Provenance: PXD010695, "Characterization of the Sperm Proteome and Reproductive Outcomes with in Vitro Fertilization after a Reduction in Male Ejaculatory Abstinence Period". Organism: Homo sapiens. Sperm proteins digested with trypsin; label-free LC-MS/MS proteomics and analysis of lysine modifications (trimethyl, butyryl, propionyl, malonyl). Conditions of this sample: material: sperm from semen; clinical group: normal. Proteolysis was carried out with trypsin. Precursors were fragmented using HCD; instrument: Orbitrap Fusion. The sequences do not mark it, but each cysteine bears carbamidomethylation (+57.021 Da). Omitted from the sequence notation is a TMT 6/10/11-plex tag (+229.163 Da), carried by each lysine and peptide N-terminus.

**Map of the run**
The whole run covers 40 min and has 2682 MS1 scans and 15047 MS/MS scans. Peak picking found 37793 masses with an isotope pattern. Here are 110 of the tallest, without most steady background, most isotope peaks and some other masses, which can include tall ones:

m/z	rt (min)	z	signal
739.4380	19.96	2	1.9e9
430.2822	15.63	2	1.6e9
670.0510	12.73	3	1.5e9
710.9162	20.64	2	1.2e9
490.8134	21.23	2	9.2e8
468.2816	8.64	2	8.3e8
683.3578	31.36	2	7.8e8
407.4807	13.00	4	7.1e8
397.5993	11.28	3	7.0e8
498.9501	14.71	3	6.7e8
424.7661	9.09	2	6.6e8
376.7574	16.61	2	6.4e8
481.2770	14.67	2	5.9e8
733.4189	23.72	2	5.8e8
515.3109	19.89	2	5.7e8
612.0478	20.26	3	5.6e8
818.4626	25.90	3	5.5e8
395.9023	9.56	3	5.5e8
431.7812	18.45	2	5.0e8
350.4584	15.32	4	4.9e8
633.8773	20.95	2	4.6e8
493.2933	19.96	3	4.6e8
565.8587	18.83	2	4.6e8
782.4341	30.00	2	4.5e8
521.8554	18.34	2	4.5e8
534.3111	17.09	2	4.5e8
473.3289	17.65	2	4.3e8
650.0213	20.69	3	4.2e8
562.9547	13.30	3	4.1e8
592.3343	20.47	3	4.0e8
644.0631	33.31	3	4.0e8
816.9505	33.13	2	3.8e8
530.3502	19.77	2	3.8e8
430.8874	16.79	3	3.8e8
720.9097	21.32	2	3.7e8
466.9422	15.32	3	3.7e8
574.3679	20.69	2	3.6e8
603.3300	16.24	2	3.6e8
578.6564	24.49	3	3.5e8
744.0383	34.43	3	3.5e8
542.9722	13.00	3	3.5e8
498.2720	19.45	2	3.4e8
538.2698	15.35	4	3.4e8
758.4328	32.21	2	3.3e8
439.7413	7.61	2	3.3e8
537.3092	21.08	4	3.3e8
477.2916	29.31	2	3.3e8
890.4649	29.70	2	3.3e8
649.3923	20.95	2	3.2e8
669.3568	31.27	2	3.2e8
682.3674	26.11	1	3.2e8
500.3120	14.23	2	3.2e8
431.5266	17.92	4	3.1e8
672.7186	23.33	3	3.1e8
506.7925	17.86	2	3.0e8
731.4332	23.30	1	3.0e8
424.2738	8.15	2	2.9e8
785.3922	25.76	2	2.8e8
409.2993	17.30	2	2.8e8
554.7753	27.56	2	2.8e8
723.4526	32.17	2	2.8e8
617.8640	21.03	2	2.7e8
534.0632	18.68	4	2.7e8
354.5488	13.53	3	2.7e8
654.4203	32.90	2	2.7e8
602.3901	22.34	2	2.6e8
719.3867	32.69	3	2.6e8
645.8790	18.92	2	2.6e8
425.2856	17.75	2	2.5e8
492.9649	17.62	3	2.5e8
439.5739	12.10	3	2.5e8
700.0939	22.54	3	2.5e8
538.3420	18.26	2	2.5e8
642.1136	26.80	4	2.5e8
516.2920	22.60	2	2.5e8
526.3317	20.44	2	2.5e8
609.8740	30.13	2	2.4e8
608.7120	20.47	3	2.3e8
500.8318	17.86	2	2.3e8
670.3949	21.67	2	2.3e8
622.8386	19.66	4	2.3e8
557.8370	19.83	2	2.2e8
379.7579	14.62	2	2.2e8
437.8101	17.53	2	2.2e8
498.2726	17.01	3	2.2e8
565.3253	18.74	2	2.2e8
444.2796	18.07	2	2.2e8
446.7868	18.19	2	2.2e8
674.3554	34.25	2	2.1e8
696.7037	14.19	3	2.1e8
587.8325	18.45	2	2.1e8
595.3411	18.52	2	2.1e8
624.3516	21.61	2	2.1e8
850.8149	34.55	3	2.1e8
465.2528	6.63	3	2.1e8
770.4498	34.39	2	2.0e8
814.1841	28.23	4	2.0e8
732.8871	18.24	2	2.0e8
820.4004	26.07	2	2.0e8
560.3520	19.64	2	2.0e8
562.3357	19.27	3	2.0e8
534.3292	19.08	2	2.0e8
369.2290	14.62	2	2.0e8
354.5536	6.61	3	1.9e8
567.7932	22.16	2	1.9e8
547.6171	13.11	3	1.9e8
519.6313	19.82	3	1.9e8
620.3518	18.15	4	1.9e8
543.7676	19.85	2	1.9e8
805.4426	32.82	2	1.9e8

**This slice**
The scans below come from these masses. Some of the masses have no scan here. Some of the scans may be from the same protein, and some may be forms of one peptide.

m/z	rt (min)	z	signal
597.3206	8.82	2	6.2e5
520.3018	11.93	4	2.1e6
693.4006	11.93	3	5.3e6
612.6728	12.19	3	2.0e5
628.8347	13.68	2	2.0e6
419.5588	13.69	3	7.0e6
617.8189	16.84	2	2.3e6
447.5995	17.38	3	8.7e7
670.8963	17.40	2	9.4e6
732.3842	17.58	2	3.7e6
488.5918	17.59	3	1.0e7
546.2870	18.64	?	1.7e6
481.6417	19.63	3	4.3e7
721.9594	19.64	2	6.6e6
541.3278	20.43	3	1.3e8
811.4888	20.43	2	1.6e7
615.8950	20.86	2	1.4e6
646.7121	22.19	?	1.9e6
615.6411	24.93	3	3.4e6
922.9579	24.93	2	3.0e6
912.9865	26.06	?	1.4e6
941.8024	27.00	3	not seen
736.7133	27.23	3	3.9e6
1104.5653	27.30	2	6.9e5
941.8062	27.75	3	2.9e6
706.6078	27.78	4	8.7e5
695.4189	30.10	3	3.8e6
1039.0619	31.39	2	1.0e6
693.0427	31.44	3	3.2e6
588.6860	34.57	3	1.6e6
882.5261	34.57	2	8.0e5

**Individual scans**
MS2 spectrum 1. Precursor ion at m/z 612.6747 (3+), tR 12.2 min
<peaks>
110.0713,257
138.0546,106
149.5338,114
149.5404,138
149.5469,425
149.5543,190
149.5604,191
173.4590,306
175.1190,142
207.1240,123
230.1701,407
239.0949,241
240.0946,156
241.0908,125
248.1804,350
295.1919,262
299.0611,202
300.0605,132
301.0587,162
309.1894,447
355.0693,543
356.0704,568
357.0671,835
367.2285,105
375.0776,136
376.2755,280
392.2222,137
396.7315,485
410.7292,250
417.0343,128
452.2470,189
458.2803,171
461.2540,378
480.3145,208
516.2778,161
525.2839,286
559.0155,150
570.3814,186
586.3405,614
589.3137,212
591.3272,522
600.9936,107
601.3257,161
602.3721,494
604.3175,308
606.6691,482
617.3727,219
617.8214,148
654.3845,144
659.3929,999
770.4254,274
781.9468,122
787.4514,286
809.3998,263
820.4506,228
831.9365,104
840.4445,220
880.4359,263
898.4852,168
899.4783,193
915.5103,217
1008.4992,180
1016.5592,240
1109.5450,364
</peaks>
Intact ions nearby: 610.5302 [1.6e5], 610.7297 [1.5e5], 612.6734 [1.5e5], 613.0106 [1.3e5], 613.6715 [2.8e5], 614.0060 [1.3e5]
Peak assignments:
376.28  y1+ +K
602.37  y3+ +PE
659.39  y4+ +G
787.45  y5+ +Q
915.51  y6+ +Q
1016.56  y7+ +T
458.28  b2+ +VE
586.34  b3+ +Q
820.45  b5+ +PH
410.73  b5++
461.25  b6++ +T
525.28  b7++ +Q
589.31  b8++ +Q
617.82  b9++ +G
770.43  y5-NH3+
898.49  y6-NH3+
452.25  b6-H2O++
516.28  b7-H2O++
606.67  precursor-H2O+++
110.07  immonium H
230.17  tag ion
Hits:
1. VEQPHTQQGPEK: secure, 99%

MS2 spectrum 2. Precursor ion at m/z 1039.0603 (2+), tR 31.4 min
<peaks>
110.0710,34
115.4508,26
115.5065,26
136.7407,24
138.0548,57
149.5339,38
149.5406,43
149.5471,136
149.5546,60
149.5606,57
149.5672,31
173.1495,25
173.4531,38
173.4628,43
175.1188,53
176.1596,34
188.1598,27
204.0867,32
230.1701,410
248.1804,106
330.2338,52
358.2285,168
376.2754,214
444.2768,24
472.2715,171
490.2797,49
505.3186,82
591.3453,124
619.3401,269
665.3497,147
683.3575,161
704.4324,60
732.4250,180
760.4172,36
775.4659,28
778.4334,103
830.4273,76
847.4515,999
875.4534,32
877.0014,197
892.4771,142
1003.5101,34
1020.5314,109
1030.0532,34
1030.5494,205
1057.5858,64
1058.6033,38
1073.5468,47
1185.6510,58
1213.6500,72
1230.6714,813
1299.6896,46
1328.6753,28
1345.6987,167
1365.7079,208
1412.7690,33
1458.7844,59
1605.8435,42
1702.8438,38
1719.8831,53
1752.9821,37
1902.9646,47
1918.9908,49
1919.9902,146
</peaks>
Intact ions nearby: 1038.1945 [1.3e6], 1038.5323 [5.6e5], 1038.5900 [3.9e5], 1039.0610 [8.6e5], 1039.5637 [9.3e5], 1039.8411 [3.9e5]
Peak assignments:
376.28  y1+ +K
505.32  y2+ +E
665.35  y3+ +C
778.43  y4+ +L
892.48  y5+ +N
1020.53  y6+ +Q
1230.67  y8+ +PL
1345.70  y9+ +D
1458.78  y10+ +I
1605.84  y11+ +F
1719.88  y12+ +N
358.23  b1+ +Q
472.27  b2+ +N
619.34  b3+ +F
732.43  b4+ +I
847.45  b5+ +D
1057.59  b7+ +PL
1185.65  b8+ +Q
1299.69  b9+ +N
1412.77  b10+ +L
760.42  y4-H2O+
875.45  y5-NH3+
1003.51  y6-NH3+
1213.65  y8-NH3+
1328.68  y9-NH3+
830.43  b5-NH3+
330.23  a1+
444.28  a2+
591.35  a3+
704.43  a4+
1030.05  precursor-H2O++
1030.55  precursor-NH3++
230.17  tag ion
Hits:
1. QNFIDPLQNLCEK: secure, 99%

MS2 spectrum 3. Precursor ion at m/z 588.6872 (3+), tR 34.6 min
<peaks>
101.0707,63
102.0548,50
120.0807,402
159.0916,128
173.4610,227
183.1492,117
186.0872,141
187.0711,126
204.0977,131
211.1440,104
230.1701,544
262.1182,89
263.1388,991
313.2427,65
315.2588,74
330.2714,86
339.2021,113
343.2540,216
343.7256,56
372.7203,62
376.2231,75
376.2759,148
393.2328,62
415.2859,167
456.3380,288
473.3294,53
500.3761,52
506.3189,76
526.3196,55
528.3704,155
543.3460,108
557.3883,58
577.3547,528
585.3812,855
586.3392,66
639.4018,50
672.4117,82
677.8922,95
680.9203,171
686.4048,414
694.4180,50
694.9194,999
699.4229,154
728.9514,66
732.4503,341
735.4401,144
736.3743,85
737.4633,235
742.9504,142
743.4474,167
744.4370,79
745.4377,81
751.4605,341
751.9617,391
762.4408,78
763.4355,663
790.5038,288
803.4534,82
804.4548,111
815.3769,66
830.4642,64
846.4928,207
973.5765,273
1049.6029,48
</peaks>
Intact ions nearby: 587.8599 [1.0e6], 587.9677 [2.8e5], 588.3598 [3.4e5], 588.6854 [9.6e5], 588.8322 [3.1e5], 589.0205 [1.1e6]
Peak assignments:
263.14  y2+ +PF
376.22  y3+ +L
790.50  y5+ +GK
343.25  b1+ +L
456.34  b2+ +L
585.38  b3+ +E
732.45  b4+ +F
846.49  b5+ +N
694.92  b8++ +QGK
751.46  b9++ +L
686.40  b8-NH3++
742.95  b9-NH3++
315.26  a1+
557.39  a3+
183.15  LP-CO internal
186.09  QG internal
211.14  LP internal
262.12  FN internal
415.29  GK internal
528.37  GKL internal
543.35  QGK internal
101.07  immonium Q
102.05  immonium E
120.08  immonium F
230.17  tag ion
743.45  b9-NH3++ isotope
751.96  b9++ isotope
Hits:
1. LLEFNQGKLPF: secure, 99%

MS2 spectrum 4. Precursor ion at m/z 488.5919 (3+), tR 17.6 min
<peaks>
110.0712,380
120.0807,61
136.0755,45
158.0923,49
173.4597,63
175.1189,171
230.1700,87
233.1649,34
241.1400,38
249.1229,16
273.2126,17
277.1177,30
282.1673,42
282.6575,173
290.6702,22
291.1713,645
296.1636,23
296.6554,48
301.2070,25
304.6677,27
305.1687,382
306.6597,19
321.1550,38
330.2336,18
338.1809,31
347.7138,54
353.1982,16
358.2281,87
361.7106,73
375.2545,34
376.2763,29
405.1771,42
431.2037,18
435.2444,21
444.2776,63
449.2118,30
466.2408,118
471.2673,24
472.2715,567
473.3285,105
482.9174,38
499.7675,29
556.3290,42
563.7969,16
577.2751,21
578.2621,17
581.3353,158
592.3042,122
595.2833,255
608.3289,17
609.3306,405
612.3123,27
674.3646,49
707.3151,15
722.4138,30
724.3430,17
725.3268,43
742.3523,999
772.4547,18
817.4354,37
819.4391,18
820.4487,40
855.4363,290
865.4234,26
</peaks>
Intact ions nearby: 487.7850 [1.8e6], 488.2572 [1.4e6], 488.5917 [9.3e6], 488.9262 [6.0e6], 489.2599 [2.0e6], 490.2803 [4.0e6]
Peak assignments:
175.12  y1+ +R
338.18  y2+ +Y
466.24  y3+ +Q
595.28  y4+ +E
742.35  y5+ +F
855.44  y6+ +L
358.23  b1+ +Q
472.27  b2+ +N
609.33  b3+ +H
305.17  b3++
722.41  b4+ +L
361.71  b4++
435.24  b5++ +F
499.77  b6++ +E
563.80  b7++ +Q
158.09  y1-NH3+
321.16  y2-NH3+
449.21  y3-NH3+
577.28  y4-H2O+
578.26  y4-NH3+
724.34  y5-H2O+
725.33  y5-NH3+
592.30  b3-NH3+
296.16  b3-H2O++
296.66  b3-NH3++
353.20  b4-NH3++
330.23  a1+
444.28  a2+
581.34  a3+
482.92  precursor-NH3+++
249.12  FE-CO internal
277.12  FE internal
405.18  FEQ internal
110.07  immonium H
120.08  immonium F
136.08  immonium Y
230.17  tag ion
Hits:
1. QNHLFEQYR: secure, 99%

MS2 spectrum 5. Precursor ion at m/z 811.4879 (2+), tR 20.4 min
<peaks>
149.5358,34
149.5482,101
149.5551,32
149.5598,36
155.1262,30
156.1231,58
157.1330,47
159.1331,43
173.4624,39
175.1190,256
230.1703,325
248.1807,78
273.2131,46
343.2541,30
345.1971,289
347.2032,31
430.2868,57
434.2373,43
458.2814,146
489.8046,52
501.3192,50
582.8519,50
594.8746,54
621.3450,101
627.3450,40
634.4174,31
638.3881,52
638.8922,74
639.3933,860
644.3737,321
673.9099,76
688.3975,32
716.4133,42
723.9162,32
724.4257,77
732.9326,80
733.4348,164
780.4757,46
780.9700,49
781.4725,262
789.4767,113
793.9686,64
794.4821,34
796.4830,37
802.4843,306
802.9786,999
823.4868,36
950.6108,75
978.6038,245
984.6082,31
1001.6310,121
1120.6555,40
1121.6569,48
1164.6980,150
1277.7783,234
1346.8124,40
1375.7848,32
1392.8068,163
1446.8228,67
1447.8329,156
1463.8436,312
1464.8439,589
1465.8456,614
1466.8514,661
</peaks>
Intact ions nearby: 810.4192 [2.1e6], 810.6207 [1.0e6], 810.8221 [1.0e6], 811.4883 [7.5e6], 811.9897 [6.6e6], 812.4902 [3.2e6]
Peak assignments:
175.12  y1+ +R
347.20  y3+ +AT
434.24  y4+ +S
644.37  y6+ +PL
1001.63  y7+ +K
501.32  y7++
1164.70  y8+ +Y
582.85  y8++
1277.78  y9+ +L
639.39  y9++
345.20  b1+ +D
458.28  b2+ +L
621.35  b3+ +Y
978.60  b4+ +K
594.87  b6++ +PL
638.39  b7++ +S
1346.81  b8+ +A
673.91  b8++
724.43  b9++ +T
627.35  y6-NH3+
984.61  y7-NH3+
430.29  a2+
950.61  a4+
802.48  precursor-H2O++
802.98  precursor-NH3++
634.42  LYK internal
230.17  tag ion
638.89  b7++ isotope
Hits:
1. DLYKPLSATR: secure, 99%

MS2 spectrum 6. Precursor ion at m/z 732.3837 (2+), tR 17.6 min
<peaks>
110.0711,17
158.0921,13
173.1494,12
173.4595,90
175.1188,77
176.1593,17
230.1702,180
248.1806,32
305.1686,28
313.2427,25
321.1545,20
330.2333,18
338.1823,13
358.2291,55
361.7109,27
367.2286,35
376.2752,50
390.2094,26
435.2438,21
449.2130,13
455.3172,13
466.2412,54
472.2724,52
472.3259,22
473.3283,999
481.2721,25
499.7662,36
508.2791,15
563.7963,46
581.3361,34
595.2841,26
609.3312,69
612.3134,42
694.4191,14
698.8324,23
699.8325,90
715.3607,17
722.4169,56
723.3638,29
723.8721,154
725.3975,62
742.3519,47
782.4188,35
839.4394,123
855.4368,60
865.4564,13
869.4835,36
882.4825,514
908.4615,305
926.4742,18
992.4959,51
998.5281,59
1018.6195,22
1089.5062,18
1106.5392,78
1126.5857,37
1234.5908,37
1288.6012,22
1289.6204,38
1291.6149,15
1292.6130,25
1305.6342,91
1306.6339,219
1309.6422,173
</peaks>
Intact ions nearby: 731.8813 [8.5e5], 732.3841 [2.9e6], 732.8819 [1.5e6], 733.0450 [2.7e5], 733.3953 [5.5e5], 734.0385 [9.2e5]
Same neutral mass as scan 4, at another charge and at about the same time. The peaks in common include that scan's b6++, b7++, y1+, y2+, y3+, y4+, y5+ and y6+.
Peak assignments:
175.12  y1+ +R
338.18  y2+ +Y
466.24  y3+ +Q
595.28  y4+ +E
742.35  y5+ +F
855.44  y6+ +L
992.50  y7+ +H
1106.54  y8+ +N
358.23  b1+ +Q
472.27  b2+ +N
609.33  b3+ +H
722.42  b4+ +L
361.71  b4++
869.48  b5+ +F
435.24  b5++
998.53  b6+ +E
499.77  b6++
1126.59  b7+ +Q
563.80  b7++
158.09  y1-NH3+
321.15  y2-NH3+
449.21  y3-NH3+
1089.51  y8-NH3+
330.23  a1+
581.34  a3+
694.42  a4+
723.87  precursor-NH3++
110.07  immonium H
230.17  tag ion
Hits:
1. QNHLFEQYR: secure, 99%

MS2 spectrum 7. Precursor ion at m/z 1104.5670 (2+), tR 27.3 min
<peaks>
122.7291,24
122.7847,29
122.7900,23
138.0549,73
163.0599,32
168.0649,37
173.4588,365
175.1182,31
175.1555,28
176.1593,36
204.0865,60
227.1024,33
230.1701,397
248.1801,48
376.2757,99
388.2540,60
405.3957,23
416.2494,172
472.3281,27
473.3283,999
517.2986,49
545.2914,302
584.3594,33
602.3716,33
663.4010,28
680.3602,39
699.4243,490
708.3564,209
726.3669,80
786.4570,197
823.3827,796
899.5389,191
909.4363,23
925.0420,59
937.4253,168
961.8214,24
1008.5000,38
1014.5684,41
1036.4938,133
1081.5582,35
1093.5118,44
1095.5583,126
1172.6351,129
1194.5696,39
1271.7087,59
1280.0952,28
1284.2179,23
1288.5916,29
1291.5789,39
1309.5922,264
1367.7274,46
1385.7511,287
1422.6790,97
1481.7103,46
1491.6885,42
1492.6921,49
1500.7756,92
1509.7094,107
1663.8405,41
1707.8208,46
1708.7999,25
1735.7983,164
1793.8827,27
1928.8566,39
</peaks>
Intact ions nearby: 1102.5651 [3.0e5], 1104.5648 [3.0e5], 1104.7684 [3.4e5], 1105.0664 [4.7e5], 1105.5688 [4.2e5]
Peak assignments:
376.28  y1+ +K
473.33  y2+ +P
602.37  y3+ +E
699.42  y4+ +P
786.46  y5+ +S
899.54  y6+ +L
1014.57  y7+ +D
1172.64  y9+ +GT
1271.71  y10+ +V
1385.75  y11+ +N
1500.78  y12+ +N[+0.9840]
1663.84  y13+ +Y
416.25  b1+ +W
545.29  b2+ +E
708.36  b3+ +Y
823.38  b4+ +N[+0.9840]
937.43  b5+ +N
1036.49  b6+ +V
1093.51  b7+ +G
1194.57  b8+ +T
1309.59  b9+ +D
1422.68  b10+ +L
1509.71  b11+ +S
1735.80  b13+ +PE
584.36  y3-H2O+
1367.73  y11-H2O+
1291.58  b9-H2O+
1491.69  b11-H2O+
1492.69  b11-NH3+
388.25  a1+
517.30  a2+
680.36  a3+
909.44  a5+
1008.50  a6+
1481.71  a11+
1095.56  precursor-H2O++
227.10  PE internal
230.17  tag ion
Hits:
1. WEYN[+0.9840]NVGTDLSPEPK: secure, 99%

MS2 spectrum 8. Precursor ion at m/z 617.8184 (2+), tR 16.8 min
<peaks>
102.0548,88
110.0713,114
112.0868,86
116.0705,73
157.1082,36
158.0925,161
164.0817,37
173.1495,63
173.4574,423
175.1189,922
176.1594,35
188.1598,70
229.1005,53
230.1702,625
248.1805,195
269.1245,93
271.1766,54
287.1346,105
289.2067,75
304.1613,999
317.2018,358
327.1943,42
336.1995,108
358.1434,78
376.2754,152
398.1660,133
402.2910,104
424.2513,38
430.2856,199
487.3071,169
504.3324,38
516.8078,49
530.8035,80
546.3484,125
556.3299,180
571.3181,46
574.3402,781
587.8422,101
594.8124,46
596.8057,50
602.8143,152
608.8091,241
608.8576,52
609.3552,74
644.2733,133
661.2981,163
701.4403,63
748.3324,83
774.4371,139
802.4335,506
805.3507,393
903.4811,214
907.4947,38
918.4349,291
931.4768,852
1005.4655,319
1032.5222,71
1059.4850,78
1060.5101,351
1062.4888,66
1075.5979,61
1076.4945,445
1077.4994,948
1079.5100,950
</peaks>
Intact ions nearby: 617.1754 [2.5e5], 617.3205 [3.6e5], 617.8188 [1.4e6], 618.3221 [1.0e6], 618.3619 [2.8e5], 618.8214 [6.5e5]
Peak assignments:
175.12  y1+ +R
304.16  y2+ +E
661.30  y5+ +PME
748.33  y6+ +S
805.35  y7+ +G
918.43  y8+ +I
317.20  b1+ +S
430.29  b2+ +I
487.31  b3+ +G
574.34  b4+ +S
802.43  b6+ +PM
931.48  b7+ +E
1060.51  b8+ +E
157.11  y1-H2O+
158.09  y1-NH3+
287.13  y2-NH3+
644.27  y5-NH3+
556.33  b4-H2O+
289.21  a1+
402.29  a2+
546.35  a4+
774.44  a6+
903.48  a7+
1032.52  a8+
608.81  precursor-H2O++
229.10  PM internal
358.14  PME internal
102.05  immonium E
112.09  immonium R-NH3
230.17  tag ion
Hits:
1. SIGSPMEER: secure, 99%

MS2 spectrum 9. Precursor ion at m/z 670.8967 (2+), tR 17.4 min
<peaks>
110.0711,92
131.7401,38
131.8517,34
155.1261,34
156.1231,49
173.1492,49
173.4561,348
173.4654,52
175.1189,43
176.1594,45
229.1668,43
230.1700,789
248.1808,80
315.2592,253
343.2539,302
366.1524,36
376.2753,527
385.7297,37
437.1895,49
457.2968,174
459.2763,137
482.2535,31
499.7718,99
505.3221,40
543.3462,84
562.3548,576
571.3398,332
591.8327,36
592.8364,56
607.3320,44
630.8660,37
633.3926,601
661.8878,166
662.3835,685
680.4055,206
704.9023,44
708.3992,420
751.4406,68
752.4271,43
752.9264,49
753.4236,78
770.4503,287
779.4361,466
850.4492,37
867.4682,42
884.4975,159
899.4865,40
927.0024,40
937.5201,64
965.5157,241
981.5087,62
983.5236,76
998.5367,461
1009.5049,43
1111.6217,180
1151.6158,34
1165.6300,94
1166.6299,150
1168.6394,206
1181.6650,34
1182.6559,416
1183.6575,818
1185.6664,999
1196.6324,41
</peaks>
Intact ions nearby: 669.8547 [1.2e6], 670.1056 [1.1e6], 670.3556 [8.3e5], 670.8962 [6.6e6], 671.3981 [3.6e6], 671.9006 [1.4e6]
Peak assignments:
376.28  y1+ +K
562.35  y2+ +W
633.39  y3+ +A
770.45  y4+ +H
385.73  y4++
884.50  y5+ +N
998.54  y6+ +N
499.77  y6++
343.25  b1+ +I
457.30  b2+ +N
571.34  b3+ +N
708.40  b4+ +H
779.44  b5+ +A
965.52  b6+ +W
753.42  y4-NH3+
867.47  y5-NH3+
981.51  y6-NH3+
315.26  a1+
543.35  a3+
680.41  a4+
751.44  a5+
937.52  a6+
661.89  precursor-H2O++
662.38  precursor-NH3++
366.15  NNH internal
437.19  NNHA internal
110.07  immonium H
230.17  tag ion
Hits:
1. INNHAWK: secure, 99%

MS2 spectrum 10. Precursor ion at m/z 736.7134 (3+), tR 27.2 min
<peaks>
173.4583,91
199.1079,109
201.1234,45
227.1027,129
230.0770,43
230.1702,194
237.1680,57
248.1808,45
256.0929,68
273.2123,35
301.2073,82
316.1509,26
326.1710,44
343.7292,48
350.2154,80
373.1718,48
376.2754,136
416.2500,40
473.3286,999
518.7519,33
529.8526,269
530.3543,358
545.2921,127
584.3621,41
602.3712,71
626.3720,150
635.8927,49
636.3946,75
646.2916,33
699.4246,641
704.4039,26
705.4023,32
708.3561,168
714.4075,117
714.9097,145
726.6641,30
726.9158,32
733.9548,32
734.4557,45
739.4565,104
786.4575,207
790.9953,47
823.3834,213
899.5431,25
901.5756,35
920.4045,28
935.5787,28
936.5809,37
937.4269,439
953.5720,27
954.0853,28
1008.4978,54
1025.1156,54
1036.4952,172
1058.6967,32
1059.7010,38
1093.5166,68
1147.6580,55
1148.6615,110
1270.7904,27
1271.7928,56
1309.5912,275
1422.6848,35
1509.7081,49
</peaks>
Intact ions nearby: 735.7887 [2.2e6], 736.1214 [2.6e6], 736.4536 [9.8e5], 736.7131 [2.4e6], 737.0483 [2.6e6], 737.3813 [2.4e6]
Same neutral mass as scan 7, at another charge and at about the same time. The peaks in common include scan 7's b10+, b11+, y1+, y2+, y3+, y4+, y5+ and y6+.
Peak assignments:
376.28  y1+ +K
473.33  y2+ +P
237.17  y2++
602.37  y3+ +E
699.42  y4+ +P
350.22  y4++
786.46  y5+ +S
899.54  y6+ +L
416.25  b1+ +W
545.29  b2+ +E
708.36  b3+ +Y
823.38  b4+ +N[+0.9840]
937.43  b5+ +N
1036.50  b6+ +V
1093.52  b7+ +G
1309.59  b9+ +TD
1422.68  b10+ +L
1509.71  b11+ +S
584.36  y3-H2O+
920.40  b5-NH3+
1008.50  a6+
199.11  PE-CO internal
201.12  LS internal
227.10  PE internal
230.08  N[+0.9840]N internal
316.15  DLS internal
373.17  VGTD internal
230.17  tag ion
Hits:
1. WEYN[+0.9840]NVGTDLSPEPK: probable, 95%

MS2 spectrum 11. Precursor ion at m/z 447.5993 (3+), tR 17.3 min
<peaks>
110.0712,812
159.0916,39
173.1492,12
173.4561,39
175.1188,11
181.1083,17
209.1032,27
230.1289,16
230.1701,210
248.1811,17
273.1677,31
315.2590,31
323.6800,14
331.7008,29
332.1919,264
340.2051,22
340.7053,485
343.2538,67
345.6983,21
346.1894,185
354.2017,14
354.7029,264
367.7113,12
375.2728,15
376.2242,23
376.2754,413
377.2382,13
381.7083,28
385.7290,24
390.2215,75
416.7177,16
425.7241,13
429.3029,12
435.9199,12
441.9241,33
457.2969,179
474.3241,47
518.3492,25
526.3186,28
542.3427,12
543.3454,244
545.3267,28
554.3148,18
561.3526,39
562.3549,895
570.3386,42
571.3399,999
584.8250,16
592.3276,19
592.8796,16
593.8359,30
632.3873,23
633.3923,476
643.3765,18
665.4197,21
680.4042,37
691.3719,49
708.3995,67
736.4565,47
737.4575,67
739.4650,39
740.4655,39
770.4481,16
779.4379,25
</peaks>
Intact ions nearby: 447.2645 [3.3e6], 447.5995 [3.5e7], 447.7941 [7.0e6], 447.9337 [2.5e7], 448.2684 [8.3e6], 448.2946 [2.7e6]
The same neutral mass as scan 9, in a different charge state and at about the same time. Shared peaks include scan 9's b3+, b4+, b5+, y1+, y2+, y3+, y4+ and y4++.
Peak assignments:
376.28  y1+ +K
562.35  y2+ +W
633.39  y3+ +A
770.45  y4+ +H
385.73  y4++
343.25  b1+ +I
457.30  b2+ +N
571.34  b3+ +N
708.40  b4+ +H
354.70  b4++
779.44  b5+ +A
390.22  b5++
545.33  y2-NH3+
273.17  y2-NH3++
554.31  b3-NH3+
691.37  b4-NH3+
345.70  b4-H2O++
346.19  b4-NH3++
381.71  b5-NH3++
315.26  a1+
429.30  a2+
543.35  a3+
680.40  a4+
441.92  precursor-NH3+++
181.11  HA-CO internal
209.10  HA internal
110.07  immonium H
159.09  immonium W
230.17  tag ion
Hits:
1. INNHAWK: secure, 99%

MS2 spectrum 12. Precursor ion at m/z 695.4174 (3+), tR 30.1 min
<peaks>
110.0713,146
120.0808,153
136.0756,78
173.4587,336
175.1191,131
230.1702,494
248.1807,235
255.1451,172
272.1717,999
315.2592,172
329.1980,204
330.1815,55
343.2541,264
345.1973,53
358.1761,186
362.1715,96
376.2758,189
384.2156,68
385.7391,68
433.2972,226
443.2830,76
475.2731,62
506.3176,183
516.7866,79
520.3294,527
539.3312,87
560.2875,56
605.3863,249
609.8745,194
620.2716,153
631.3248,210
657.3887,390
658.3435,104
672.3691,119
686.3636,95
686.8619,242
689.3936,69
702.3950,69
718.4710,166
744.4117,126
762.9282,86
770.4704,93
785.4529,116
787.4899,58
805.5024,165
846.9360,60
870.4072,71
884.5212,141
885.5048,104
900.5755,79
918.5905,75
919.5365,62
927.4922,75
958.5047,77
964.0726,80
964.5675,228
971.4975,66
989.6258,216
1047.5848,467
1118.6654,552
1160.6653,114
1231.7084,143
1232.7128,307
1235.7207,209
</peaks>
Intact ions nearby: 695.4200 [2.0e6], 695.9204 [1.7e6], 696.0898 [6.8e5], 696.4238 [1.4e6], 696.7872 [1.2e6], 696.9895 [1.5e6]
Peak assignments: none made
Hits: unidentified

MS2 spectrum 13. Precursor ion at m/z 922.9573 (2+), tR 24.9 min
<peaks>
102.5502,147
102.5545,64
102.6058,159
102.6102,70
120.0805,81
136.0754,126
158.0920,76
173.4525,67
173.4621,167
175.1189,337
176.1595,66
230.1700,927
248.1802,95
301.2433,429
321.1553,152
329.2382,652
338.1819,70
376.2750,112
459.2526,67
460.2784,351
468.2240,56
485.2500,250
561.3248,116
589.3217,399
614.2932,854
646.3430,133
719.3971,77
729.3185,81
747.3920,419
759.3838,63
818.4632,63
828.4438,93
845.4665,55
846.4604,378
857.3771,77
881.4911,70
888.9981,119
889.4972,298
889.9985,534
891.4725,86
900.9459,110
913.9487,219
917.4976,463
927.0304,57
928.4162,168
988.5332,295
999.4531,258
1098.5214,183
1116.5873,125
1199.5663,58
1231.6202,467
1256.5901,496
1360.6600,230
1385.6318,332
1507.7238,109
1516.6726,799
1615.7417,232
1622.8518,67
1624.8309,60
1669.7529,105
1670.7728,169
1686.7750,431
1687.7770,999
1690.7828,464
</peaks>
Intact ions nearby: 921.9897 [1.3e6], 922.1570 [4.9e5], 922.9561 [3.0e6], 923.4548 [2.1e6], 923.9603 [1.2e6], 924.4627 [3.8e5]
Peak assignments:
175.12  y1+ +R
338.18  y2+ +Y
485.25  y3+ +F
614.29  y4+ +E
729.32  y5+ +D
857.38  y6+ +Q
928.42  y7+ +A
999.45  y8+ +A
1098.52  y9+ +V
1199.57  y10+ +T
1256.59  y11+ +G
1385.63  y12+ +E
1516.67  y13+ +M
329.24  b1+ +V
460.28  b2+ +M
589.32  b3+ +E
646.34  b4+ +G
747.39  b5+ +T
846.46  b6+ +V
917.50  b7+ +A
988.53  b8+ +A
1116.59  b9+ +Q
1231.62  b10+ +D
1360.66  b11+ +E
1507.72  b12+ +F
158.09  y1-NH3+
321.16  y2-NH3+
468.22  y3-NH3+
828.44  b6-H2O+
301.24  a1+
561.32  a3+
719.40  a5+
818.46  a6+
889.50  a7+
913.95  precursor-H2O++
120.08  immonium F
136.08  immonium Y
230.17  tag ion
Hits:
1. VMEGTVAAQDEFYR: secure, 99%

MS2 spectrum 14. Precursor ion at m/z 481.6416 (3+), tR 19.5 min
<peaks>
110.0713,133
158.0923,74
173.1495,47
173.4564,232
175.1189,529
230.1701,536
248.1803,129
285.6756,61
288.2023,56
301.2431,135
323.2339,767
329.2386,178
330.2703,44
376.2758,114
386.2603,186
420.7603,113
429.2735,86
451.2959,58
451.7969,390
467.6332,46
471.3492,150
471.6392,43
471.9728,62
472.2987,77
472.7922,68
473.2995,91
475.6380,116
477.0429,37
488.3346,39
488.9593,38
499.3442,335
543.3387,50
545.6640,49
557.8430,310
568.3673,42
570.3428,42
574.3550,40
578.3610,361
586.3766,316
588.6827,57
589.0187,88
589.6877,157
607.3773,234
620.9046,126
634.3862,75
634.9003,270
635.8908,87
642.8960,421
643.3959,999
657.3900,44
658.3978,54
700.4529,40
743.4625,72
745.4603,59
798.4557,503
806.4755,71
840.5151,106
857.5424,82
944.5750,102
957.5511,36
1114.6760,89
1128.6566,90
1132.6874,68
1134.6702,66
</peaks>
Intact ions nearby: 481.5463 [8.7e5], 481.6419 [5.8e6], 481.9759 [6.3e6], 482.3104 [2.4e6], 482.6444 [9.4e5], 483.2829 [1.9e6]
Peak assignments:
175.12  y1+ +R
288.20  y2+ +L
323.23  y3++ +K
857.54  y5+ +PD
429.27  y5++
944.58  y6+ +S
472.79  y6++
1114.68  y8+ +GI
557.84  y8++
329.24  b1+ +V
386.26  b2+ +G
499.34  b3+ +I
586.38  b4+ +S
798.46  b6+ +PD
578.36  b7++ +K
634.90  b8++ +L
158.09  y1-NH3+
743.46  y4-NH3+
840.52  y5-NH3+
420.76  y5-NH3++
568.37  b4-H2O+
301.24  a1+
471.35  a3+
475.64  precursor-H2O+++
570.34  PDK internal
230.17  tag ion
Hits:
1. VGISPDKLR: secure, 99%

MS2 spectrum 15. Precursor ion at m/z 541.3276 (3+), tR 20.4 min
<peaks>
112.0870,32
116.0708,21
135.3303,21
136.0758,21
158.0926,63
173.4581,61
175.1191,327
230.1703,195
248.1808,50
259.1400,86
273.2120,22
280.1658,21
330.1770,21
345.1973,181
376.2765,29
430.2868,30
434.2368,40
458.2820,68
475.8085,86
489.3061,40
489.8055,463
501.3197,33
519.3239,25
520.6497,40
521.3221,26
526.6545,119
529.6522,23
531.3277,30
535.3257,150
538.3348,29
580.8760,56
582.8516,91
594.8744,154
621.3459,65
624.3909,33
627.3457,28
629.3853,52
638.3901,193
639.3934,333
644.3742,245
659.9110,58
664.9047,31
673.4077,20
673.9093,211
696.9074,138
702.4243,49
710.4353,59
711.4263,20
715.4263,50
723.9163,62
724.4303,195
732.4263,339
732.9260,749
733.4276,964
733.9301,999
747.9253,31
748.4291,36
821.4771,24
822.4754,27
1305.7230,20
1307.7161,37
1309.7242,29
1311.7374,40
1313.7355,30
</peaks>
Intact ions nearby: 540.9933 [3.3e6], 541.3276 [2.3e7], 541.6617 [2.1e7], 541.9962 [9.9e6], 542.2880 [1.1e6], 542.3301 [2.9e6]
The same neutral mass as scan 5, in a different charge state and at about the same time. Shared peaks include scan 5's b8++, b9++, y1+, y4+, y6+, y7++, y8++ and y9++.
Peak assignments:
175.12  y1+ +R
434.24  y4+ +SAT
644.37  y6+ +PL
501.32  y7++ +K
582.85  y8++ +Y
639.39  y9++ +L
345.20  b1+ +D
458.28  b2+ +L
621.35  b3+ +Y
489.81  b4++ +K
538.33  b5++ +P
594.87  b6++ +L
638.39  b7++ +S
673.91  b8++ +A
724.43  b9++ +T
158.09  y1-NH3+
259.14  y2-NH3+
330.18  y3-NH3+
627.35  y6-NH3+
629.39  b7-H2O++
664.90  b8-H2O++
715.43  b9-H2O++
430.29  a2+
535.33  precursor-H2O+++
112.09  immonium R-NH3
136.08  immonium Y
230.17  tag ion
Hits:
1. DLYKPLSATR: secure, 99%

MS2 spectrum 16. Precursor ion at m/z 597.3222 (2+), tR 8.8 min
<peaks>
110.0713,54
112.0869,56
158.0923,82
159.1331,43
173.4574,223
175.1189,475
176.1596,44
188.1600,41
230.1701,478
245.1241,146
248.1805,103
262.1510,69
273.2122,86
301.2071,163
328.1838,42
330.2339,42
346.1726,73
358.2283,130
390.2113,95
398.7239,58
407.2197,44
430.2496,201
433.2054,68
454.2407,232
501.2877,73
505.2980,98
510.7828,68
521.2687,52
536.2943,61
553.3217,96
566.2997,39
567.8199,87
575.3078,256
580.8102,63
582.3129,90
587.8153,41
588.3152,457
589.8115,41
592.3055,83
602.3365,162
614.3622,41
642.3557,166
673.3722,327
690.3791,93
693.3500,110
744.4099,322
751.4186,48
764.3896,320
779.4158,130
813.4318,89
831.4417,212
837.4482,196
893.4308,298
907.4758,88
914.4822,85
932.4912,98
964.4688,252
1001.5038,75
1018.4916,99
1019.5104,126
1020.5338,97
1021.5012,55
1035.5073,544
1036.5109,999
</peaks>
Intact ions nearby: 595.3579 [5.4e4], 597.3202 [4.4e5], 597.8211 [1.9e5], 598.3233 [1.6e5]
Peak assignments:
175.12  y1+ +R
262.15  y2+ +S
521.27  y5+ +AST
592.31  y6+ +A
693.35  y7+ +T
764.39  y8+ +A
893.43  y9+ +E
301.21  b1+ +A
430.25  b2+ +E
501.29  b3+ +A
602.34  b4+ +T
673.37  b5+ +A
744.41  b6+ +A
831.44  b7+ +S
932.49  b8+ +T
158.09  y1-NH3+
245.12  y2-NH3+
346.17  y3-NH3+
433.21  y4-NH3+
813.43  b7-H2O+
914.48  b8-H2O+
1001.50  b9-H2O+
273.21  a1+
588.32  precursor-H2O++
112.09  immonium R-NH3
230.17  tag ion
Hits:
1. AEATAASTSR: secure, 99%

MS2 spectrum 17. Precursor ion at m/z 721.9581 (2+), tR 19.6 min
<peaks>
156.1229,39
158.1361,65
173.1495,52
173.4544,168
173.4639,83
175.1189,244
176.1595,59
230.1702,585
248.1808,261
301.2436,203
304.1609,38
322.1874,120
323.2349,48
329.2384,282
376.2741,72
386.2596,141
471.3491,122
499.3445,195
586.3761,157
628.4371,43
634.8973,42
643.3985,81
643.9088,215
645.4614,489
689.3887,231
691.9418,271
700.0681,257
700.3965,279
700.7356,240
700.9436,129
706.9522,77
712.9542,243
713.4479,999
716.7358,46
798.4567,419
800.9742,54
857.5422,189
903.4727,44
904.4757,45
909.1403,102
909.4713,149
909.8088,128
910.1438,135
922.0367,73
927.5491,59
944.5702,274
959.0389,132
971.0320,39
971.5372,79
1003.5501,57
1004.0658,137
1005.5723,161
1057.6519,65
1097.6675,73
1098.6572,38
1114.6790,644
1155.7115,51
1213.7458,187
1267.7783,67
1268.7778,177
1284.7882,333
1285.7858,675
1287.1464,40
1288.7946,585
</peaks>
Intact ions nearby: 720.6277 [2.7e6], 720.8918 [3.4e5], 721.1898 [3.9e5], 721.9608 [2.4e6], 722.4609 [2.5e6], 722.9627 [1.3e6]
Same neutral mass as scan 14, at another charge and at about the same time. The peaks in common include that scan's b3+, b4+, b6+, b8++, y1+, y5+, y6+ and y8+.
Peak assignments:
175.12  y1+ +R
645.46  y3+ +KL
857.54  y5+ +PD
944.57  y6+ +S
1057.65  y7+ +I
1114.68  y8+ +G
329.24  b1+ +V
386.26  b2+ +G
499.34  b3+ +I
586.38  b4+ +S
798.46  b6+ +PD
1155.71  b7+ +K
634.90  b8++ +L
628.44  y3-NH3+
927.55  y6-NH3+
301.24  a1+
471.35  a3+
712.95  precursor-H2O++
713.45  precursor-NH3++
230.17  tag ion
Hits:
1. VGISPDKLR: secure, 99%

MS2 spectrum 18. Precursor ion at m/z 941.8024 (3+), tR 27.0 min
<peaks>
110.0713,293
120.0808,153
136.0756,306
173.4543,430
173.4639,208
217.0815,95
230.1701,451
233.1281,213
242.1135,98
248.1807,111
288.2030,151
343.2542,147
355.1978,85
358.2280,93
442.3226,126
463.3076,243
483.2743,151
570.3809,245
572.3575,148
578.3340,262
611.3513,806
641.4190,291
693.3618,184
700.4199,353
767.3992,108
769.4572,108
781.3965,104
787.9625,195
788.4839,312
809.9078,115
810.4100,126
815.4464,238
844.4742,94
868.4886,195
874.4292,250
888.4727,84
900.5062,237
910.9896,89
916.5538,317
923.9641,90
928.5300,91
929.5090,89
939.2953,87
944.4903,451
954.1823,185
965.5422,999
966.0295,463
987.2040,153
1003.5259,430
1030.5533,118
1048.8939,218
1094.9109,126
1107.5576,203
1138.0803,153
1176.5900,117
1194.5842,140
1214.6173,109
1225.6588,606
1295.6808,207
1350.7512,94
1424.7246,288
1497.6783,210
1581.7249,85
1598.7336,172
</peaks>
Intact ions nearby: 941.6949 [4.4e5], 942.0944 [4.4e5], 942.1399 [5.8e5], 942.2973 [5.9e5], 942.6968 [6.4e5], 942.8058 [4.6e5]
Peak assignments:
288.20  y2+ +LR
611.35  y5+ +PPE
868.49  y8+ +GSL
965.54  y9+ +P
483.27  y9++
1225.66  y11+ +PY
358.23  b1+ +Q
572.36  b3+ +TL
700.42  b4+ +Q
815.45  b5+ +N[+0.9840]
944.49  b6+ +E
1107.56  b7+ +Y
1194.58  b8+ +S
1497.68  b11+ +STD
1598.73  b12+ +T
1581.72  b12-NH3+
217.08  TD internal
242.11  PGS internal
355.20  PGSL internal
136.08  immonium Y
230.17  tag ion
Hits:
1. QTLQN[+0.9840]EYSSTDTPYPGSLPPELR: secure, 99%

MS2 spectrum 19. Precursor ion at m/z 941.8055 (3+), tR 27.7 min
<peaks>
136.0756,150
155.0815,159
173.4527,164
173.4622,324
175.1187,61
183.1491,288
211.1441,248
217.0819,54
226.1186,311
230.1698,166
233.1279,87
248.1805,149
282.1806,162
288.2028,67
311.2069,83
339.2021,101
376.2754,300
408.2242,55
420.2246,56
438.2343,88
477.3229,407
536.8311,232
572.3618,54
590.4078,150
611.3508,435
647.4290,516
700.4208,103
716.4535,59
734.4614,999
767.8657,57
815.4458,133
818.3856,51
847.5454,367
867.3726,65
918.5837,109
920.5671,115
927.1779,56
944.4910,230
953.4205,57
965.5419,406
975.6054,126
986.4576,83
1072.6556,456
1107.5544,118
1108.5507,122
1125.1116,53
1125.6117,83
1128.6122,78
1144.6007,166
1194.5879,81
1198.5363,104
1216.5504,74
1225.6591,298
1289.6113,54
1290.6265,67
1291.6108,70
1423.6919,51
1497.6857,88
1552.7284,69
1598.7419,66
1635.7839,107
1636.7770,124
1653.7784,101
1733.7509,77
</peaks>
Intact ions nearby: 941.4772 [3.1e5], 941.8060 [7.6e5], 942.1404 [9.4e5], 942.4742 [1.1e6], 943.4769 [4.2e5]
The same precursor as scan 18. The peaks in common include that scan's b7+, b8+, b11+, b12+, y2+, y5+, y9+ and y11+.
Peak assignments:
175.12  y1+ +R
288.20  y2+ +L
611.35  y5+ +PPE
965.54  y9+
1128.61  y10+ +Y
1225.66  y11+ +P
572.36  b3+ +QTL
700.42  b4+ +Q
815.45  b5+ +N[+0.9840]
944.49  b6+ +E
1107.55  b7+ +Y
1194.59  b8+ +S
1497.69  b11+ +STD
1598.74  b12+ +T
136.08  immonium Y
230.17  tag ion
1108.55  b7+ isotope
Hits:
1. QTLQN[+0.9840]EYSSTDTPYPGSLPPELR: secure, 98%

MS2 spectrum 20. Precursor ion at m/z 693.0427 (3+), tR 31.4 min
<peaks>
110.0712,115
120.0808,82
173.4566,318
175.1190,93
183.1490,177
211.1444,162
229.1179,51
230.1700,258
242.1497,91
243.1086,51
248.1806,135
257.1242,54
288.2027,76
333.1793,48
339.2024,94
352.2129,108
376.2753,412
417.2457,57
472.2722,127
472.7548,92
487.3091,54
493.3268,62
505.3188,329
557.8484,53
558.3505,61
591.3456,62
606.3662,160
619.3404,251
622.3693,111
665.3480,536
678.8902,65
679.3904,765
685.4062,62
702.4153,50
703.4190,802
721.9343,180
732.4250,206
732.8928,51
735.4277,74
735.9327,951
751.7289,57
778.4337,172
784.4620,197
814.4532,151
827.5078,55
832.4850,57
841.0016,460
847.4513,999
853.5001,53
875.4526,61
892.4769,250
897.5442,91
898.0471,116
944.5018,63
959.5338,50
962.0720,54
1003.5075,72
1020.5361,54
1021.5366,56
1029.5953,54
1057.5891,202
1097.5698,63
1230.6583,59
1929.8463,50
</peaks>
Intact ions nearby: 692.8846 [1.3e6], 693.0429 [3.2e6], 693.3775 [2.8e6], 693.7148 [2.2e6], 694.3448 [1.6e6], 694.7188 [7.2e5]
The same neutral mass as scan 2, in a different charge state and at about the same time. Recurring here: that scan's b5+, b7+, y1+, y2+, y3+, y4+, y5+ and y6+.
Peak assignments:
376.28  y1+ +K
505.32  y2+ +E
665.35  y3+ +C
333.18  y3++
778.43  y4+ +L
892.48  y5+ +N
1020.54  y6+ +Q
472.27  b2+ +QN
619.34  b3+ +F
732.43  b4+ +I
847.45  b5+ +D
944.50  b6+ +P
1057.59  b7+ +L
487.31  y2-H2O+
875.45  y5-NH3+
1003.51  y6-NH3+
591.35  a3+
1029.60  a7+
339.20  PLQ internal
120.08  immonium F
230.17  tag ion
1021.54  y6+ isotope
Hits:
1. QNFIDPLQNLCEK: secure, 99%

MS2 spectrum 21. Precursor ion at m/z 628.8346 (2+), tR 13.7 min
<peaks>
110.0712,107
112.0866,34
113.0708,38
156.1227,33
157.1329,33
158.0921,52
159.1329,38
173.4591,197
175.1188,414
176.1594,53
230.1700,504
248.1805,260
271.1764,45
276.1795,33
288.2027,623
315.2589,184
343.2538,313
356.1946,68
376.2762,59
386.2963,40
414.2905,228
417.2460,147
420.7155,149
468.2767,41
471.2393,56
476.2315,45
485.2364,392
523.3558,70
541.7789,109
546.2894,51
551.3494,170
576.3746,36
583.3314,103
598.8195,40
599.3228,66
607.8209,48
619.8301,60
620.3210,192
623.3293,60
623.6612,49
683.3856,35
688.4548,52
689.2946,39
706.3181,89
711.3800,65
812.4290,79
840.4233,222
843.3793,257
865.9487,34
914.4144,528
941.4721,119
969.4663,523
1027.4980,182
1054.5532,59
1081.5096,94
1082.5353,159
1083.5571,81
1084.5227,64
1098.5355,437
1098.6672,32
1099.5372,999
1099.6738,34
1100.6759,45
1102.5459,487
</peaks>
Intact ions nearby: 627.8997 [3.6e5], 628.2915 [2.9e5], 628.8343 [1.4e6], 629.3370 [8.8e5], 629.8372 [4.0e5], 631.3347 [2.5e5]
Peak assignments:
175.12  y1+ +R
288.20  y2+ +L
417.25  y3+ +E
546.29  y4+ +E
706.32  y5+ +C
843.38  y6+ +H
914.41  y7+ +A
343.25  b1+ +L
414.29  b2+ +A
551.35  b3+ +H
711.38  b4+ +C
356.19  b4++
840.42  b5+ +E
420.72  b5++
969.47  b6+ +E
485.24  b6++
541.78  b7++ +L
158.09  y1-NH3+
271.18  y2-NH3+
689.29  y5-NH3+
476.23  b6-H2O++
315.26  a1+
386.30  a2+
523.36  a3+
683.39  a4+
812.43  a5+
941.47  a6+
619.83  precursor-H2O++
620.32  precursor-NH3++
110.07  immonium H
112.09  immonium R-NH3
230.17  tag ion
Hits:
1. LAHCEELR: secure, 99%

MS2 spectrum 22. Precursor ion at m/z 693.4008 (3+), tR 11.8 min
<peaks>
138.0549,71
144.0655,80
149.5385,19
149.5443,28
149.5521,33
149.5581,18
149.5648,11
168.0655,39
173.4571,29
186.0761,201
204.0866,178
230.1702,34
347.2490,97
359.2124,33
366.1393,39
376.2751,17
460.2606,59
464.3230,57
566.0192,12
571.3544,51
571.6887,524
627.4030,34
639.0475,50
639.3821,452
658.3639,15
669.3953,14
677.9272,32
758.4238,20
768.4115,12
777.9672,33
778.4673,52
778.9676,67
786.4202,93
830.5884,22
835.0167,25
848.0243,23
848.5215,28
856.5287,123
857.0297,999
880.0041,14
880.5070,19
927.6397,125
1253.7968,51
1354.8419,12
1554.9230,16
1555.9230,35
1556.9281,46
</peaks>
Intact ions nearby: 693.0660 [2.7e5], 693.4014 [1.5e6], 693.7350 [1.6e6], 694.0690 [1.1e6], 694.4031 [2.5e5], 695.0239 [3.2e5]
Peak assignments:
376.28  y1+ +K
830.59  y3+ +PK
927.64  y4+ +P
464.32  y4++
1253.80  y7+ +PTQ
627.40  y7++
1354.84  y8+ +T
677.93  y8++
359.21  b1+ +E
460.26  b2+ +T
658.36  b4+ +PT
786.42  b5+ +Q
669.40  b8++ +PPK
768.41  b5-H2O+
758.42  a5+
138.05  HexNAc fragment
144.07  HexNAc fragment
168.07  HexNAc-2H2O
186.08  HexNAc-H2O
204.09  HexNAc
366.14  HexHexNAc
571.69  Y0+++
639.38  Y1+++
857.03  Y0++
230.17  tag ion
Hits:
1. ETPTQPPKK with O-linked sugar of composition HexNAc1Hex1 (+365.132 Da) (unlocalised): probable, 90%

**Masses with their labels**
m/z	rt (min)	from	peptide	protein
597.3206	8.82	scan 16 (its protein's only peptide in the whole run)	AEATAASTSR	SNAP29 (rests on one peptide)
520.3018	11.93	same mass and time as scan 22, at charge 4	ETPTQPPKK + O-linked sugar of composition HexNAc1Hex1 (+365.132 Da) (site open)	LRRC37A (or a close relative)
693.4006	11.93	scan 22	ETPTQPPKK, carrying O-linked sugar of composition HexNAc1Hex1 (+365.132 Da) at an undetermined site	LRRC37A (or a close relative)
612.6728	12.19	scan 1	VEQPHTQQGPEK	LRRC37A (or a close relative)
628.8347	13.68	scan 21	LAHCEELR	EIF5B
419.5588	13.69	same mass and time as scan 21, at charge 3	LAHCEELR	EIF5B
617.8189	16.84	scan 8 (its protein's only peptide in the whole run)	SIGSPMEER	IFT74 (rests on one peptide)
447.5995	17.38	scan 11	INNHAWK	LRRC37A (or a close relative)
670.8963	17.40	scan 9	INNHAWK	LRRC37A (or a close relative)
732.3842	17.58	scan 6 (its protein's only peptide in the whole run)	QNHLFEQYR	CARS1 (rests on one peptide)
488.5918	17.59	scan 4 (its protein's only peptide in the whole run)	QNHLFEQYR	CARS1 (rests on one peptide)
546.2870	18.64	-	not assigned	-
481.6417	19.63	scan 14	VGISPDKLR	GARS1
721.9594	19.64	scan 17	VGISPDKLR	GARS1
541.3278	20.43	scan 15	DLYKPLSATR	LRRC37A
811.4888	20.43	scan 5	DLYKPLSATR	LRRC37A
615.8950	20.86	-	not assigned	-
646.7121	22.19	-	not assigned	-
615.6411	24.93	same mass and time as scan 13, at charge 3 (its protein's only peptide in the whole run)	VMEGTVAAQDEFYR	CSK (rests on one peptide)
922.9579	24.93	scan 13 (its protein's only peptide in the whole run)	VMEGTVAAQDEFYR	CSK (rests on one peptide)
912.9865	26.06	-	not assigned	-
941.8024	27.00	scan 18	QTLQN[+0.9840]EYSSTDTPYPGSLPPELR	LRRC37A (or a close relative)
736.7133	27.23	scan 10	WEYN[+0.9840]NVGTDLSPEPK	LRRC37A (or a close relative)
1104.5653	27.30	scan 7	WEYN[+0.9840]NVGTDLSPEPK	LRRC37A (or a close relative)
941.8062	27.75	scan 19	QTLQN[+0.9840]EYSSTDTPYPGSLPPELR	LRRC37A (or a close relative)
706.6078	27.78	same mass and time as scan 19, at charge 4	QTLQN[+0.9840]EYSSTDTPYPGSLPPELR	LRRC37A (or a close relative)
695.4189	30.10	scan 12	not assigned	-
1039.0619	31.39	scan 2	QNFIDPLQNLCEK	SH3GL1
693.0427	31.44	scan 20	QNFIDPLQNLCEK	SH3GL1
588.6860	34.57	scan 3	LLEFNQGKLPF	GARS1
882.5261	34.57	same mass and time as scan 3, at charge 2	LLEFNQGKLPF	GARS1

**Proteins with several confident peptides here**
- Scans 1, 5, 7, 9, 10, 11, 15, 18, 19 and 22: 6 peptides of Leucine-rich repeat-containing protein 37A (LRRC37A, A6NMS7). These scans cover residues 178-200, 569-577, 1214-1225, 1445-1459 and 1652-1668 of its 1700 residues. 5 of the peptides could also come from a close relative.
- Scans 3, 14 and 17: 2 peptides of Glycine--tRNA ligase (GARS1, P41250). These scans cover residues 311-321 and 420-428 of its 739 residues.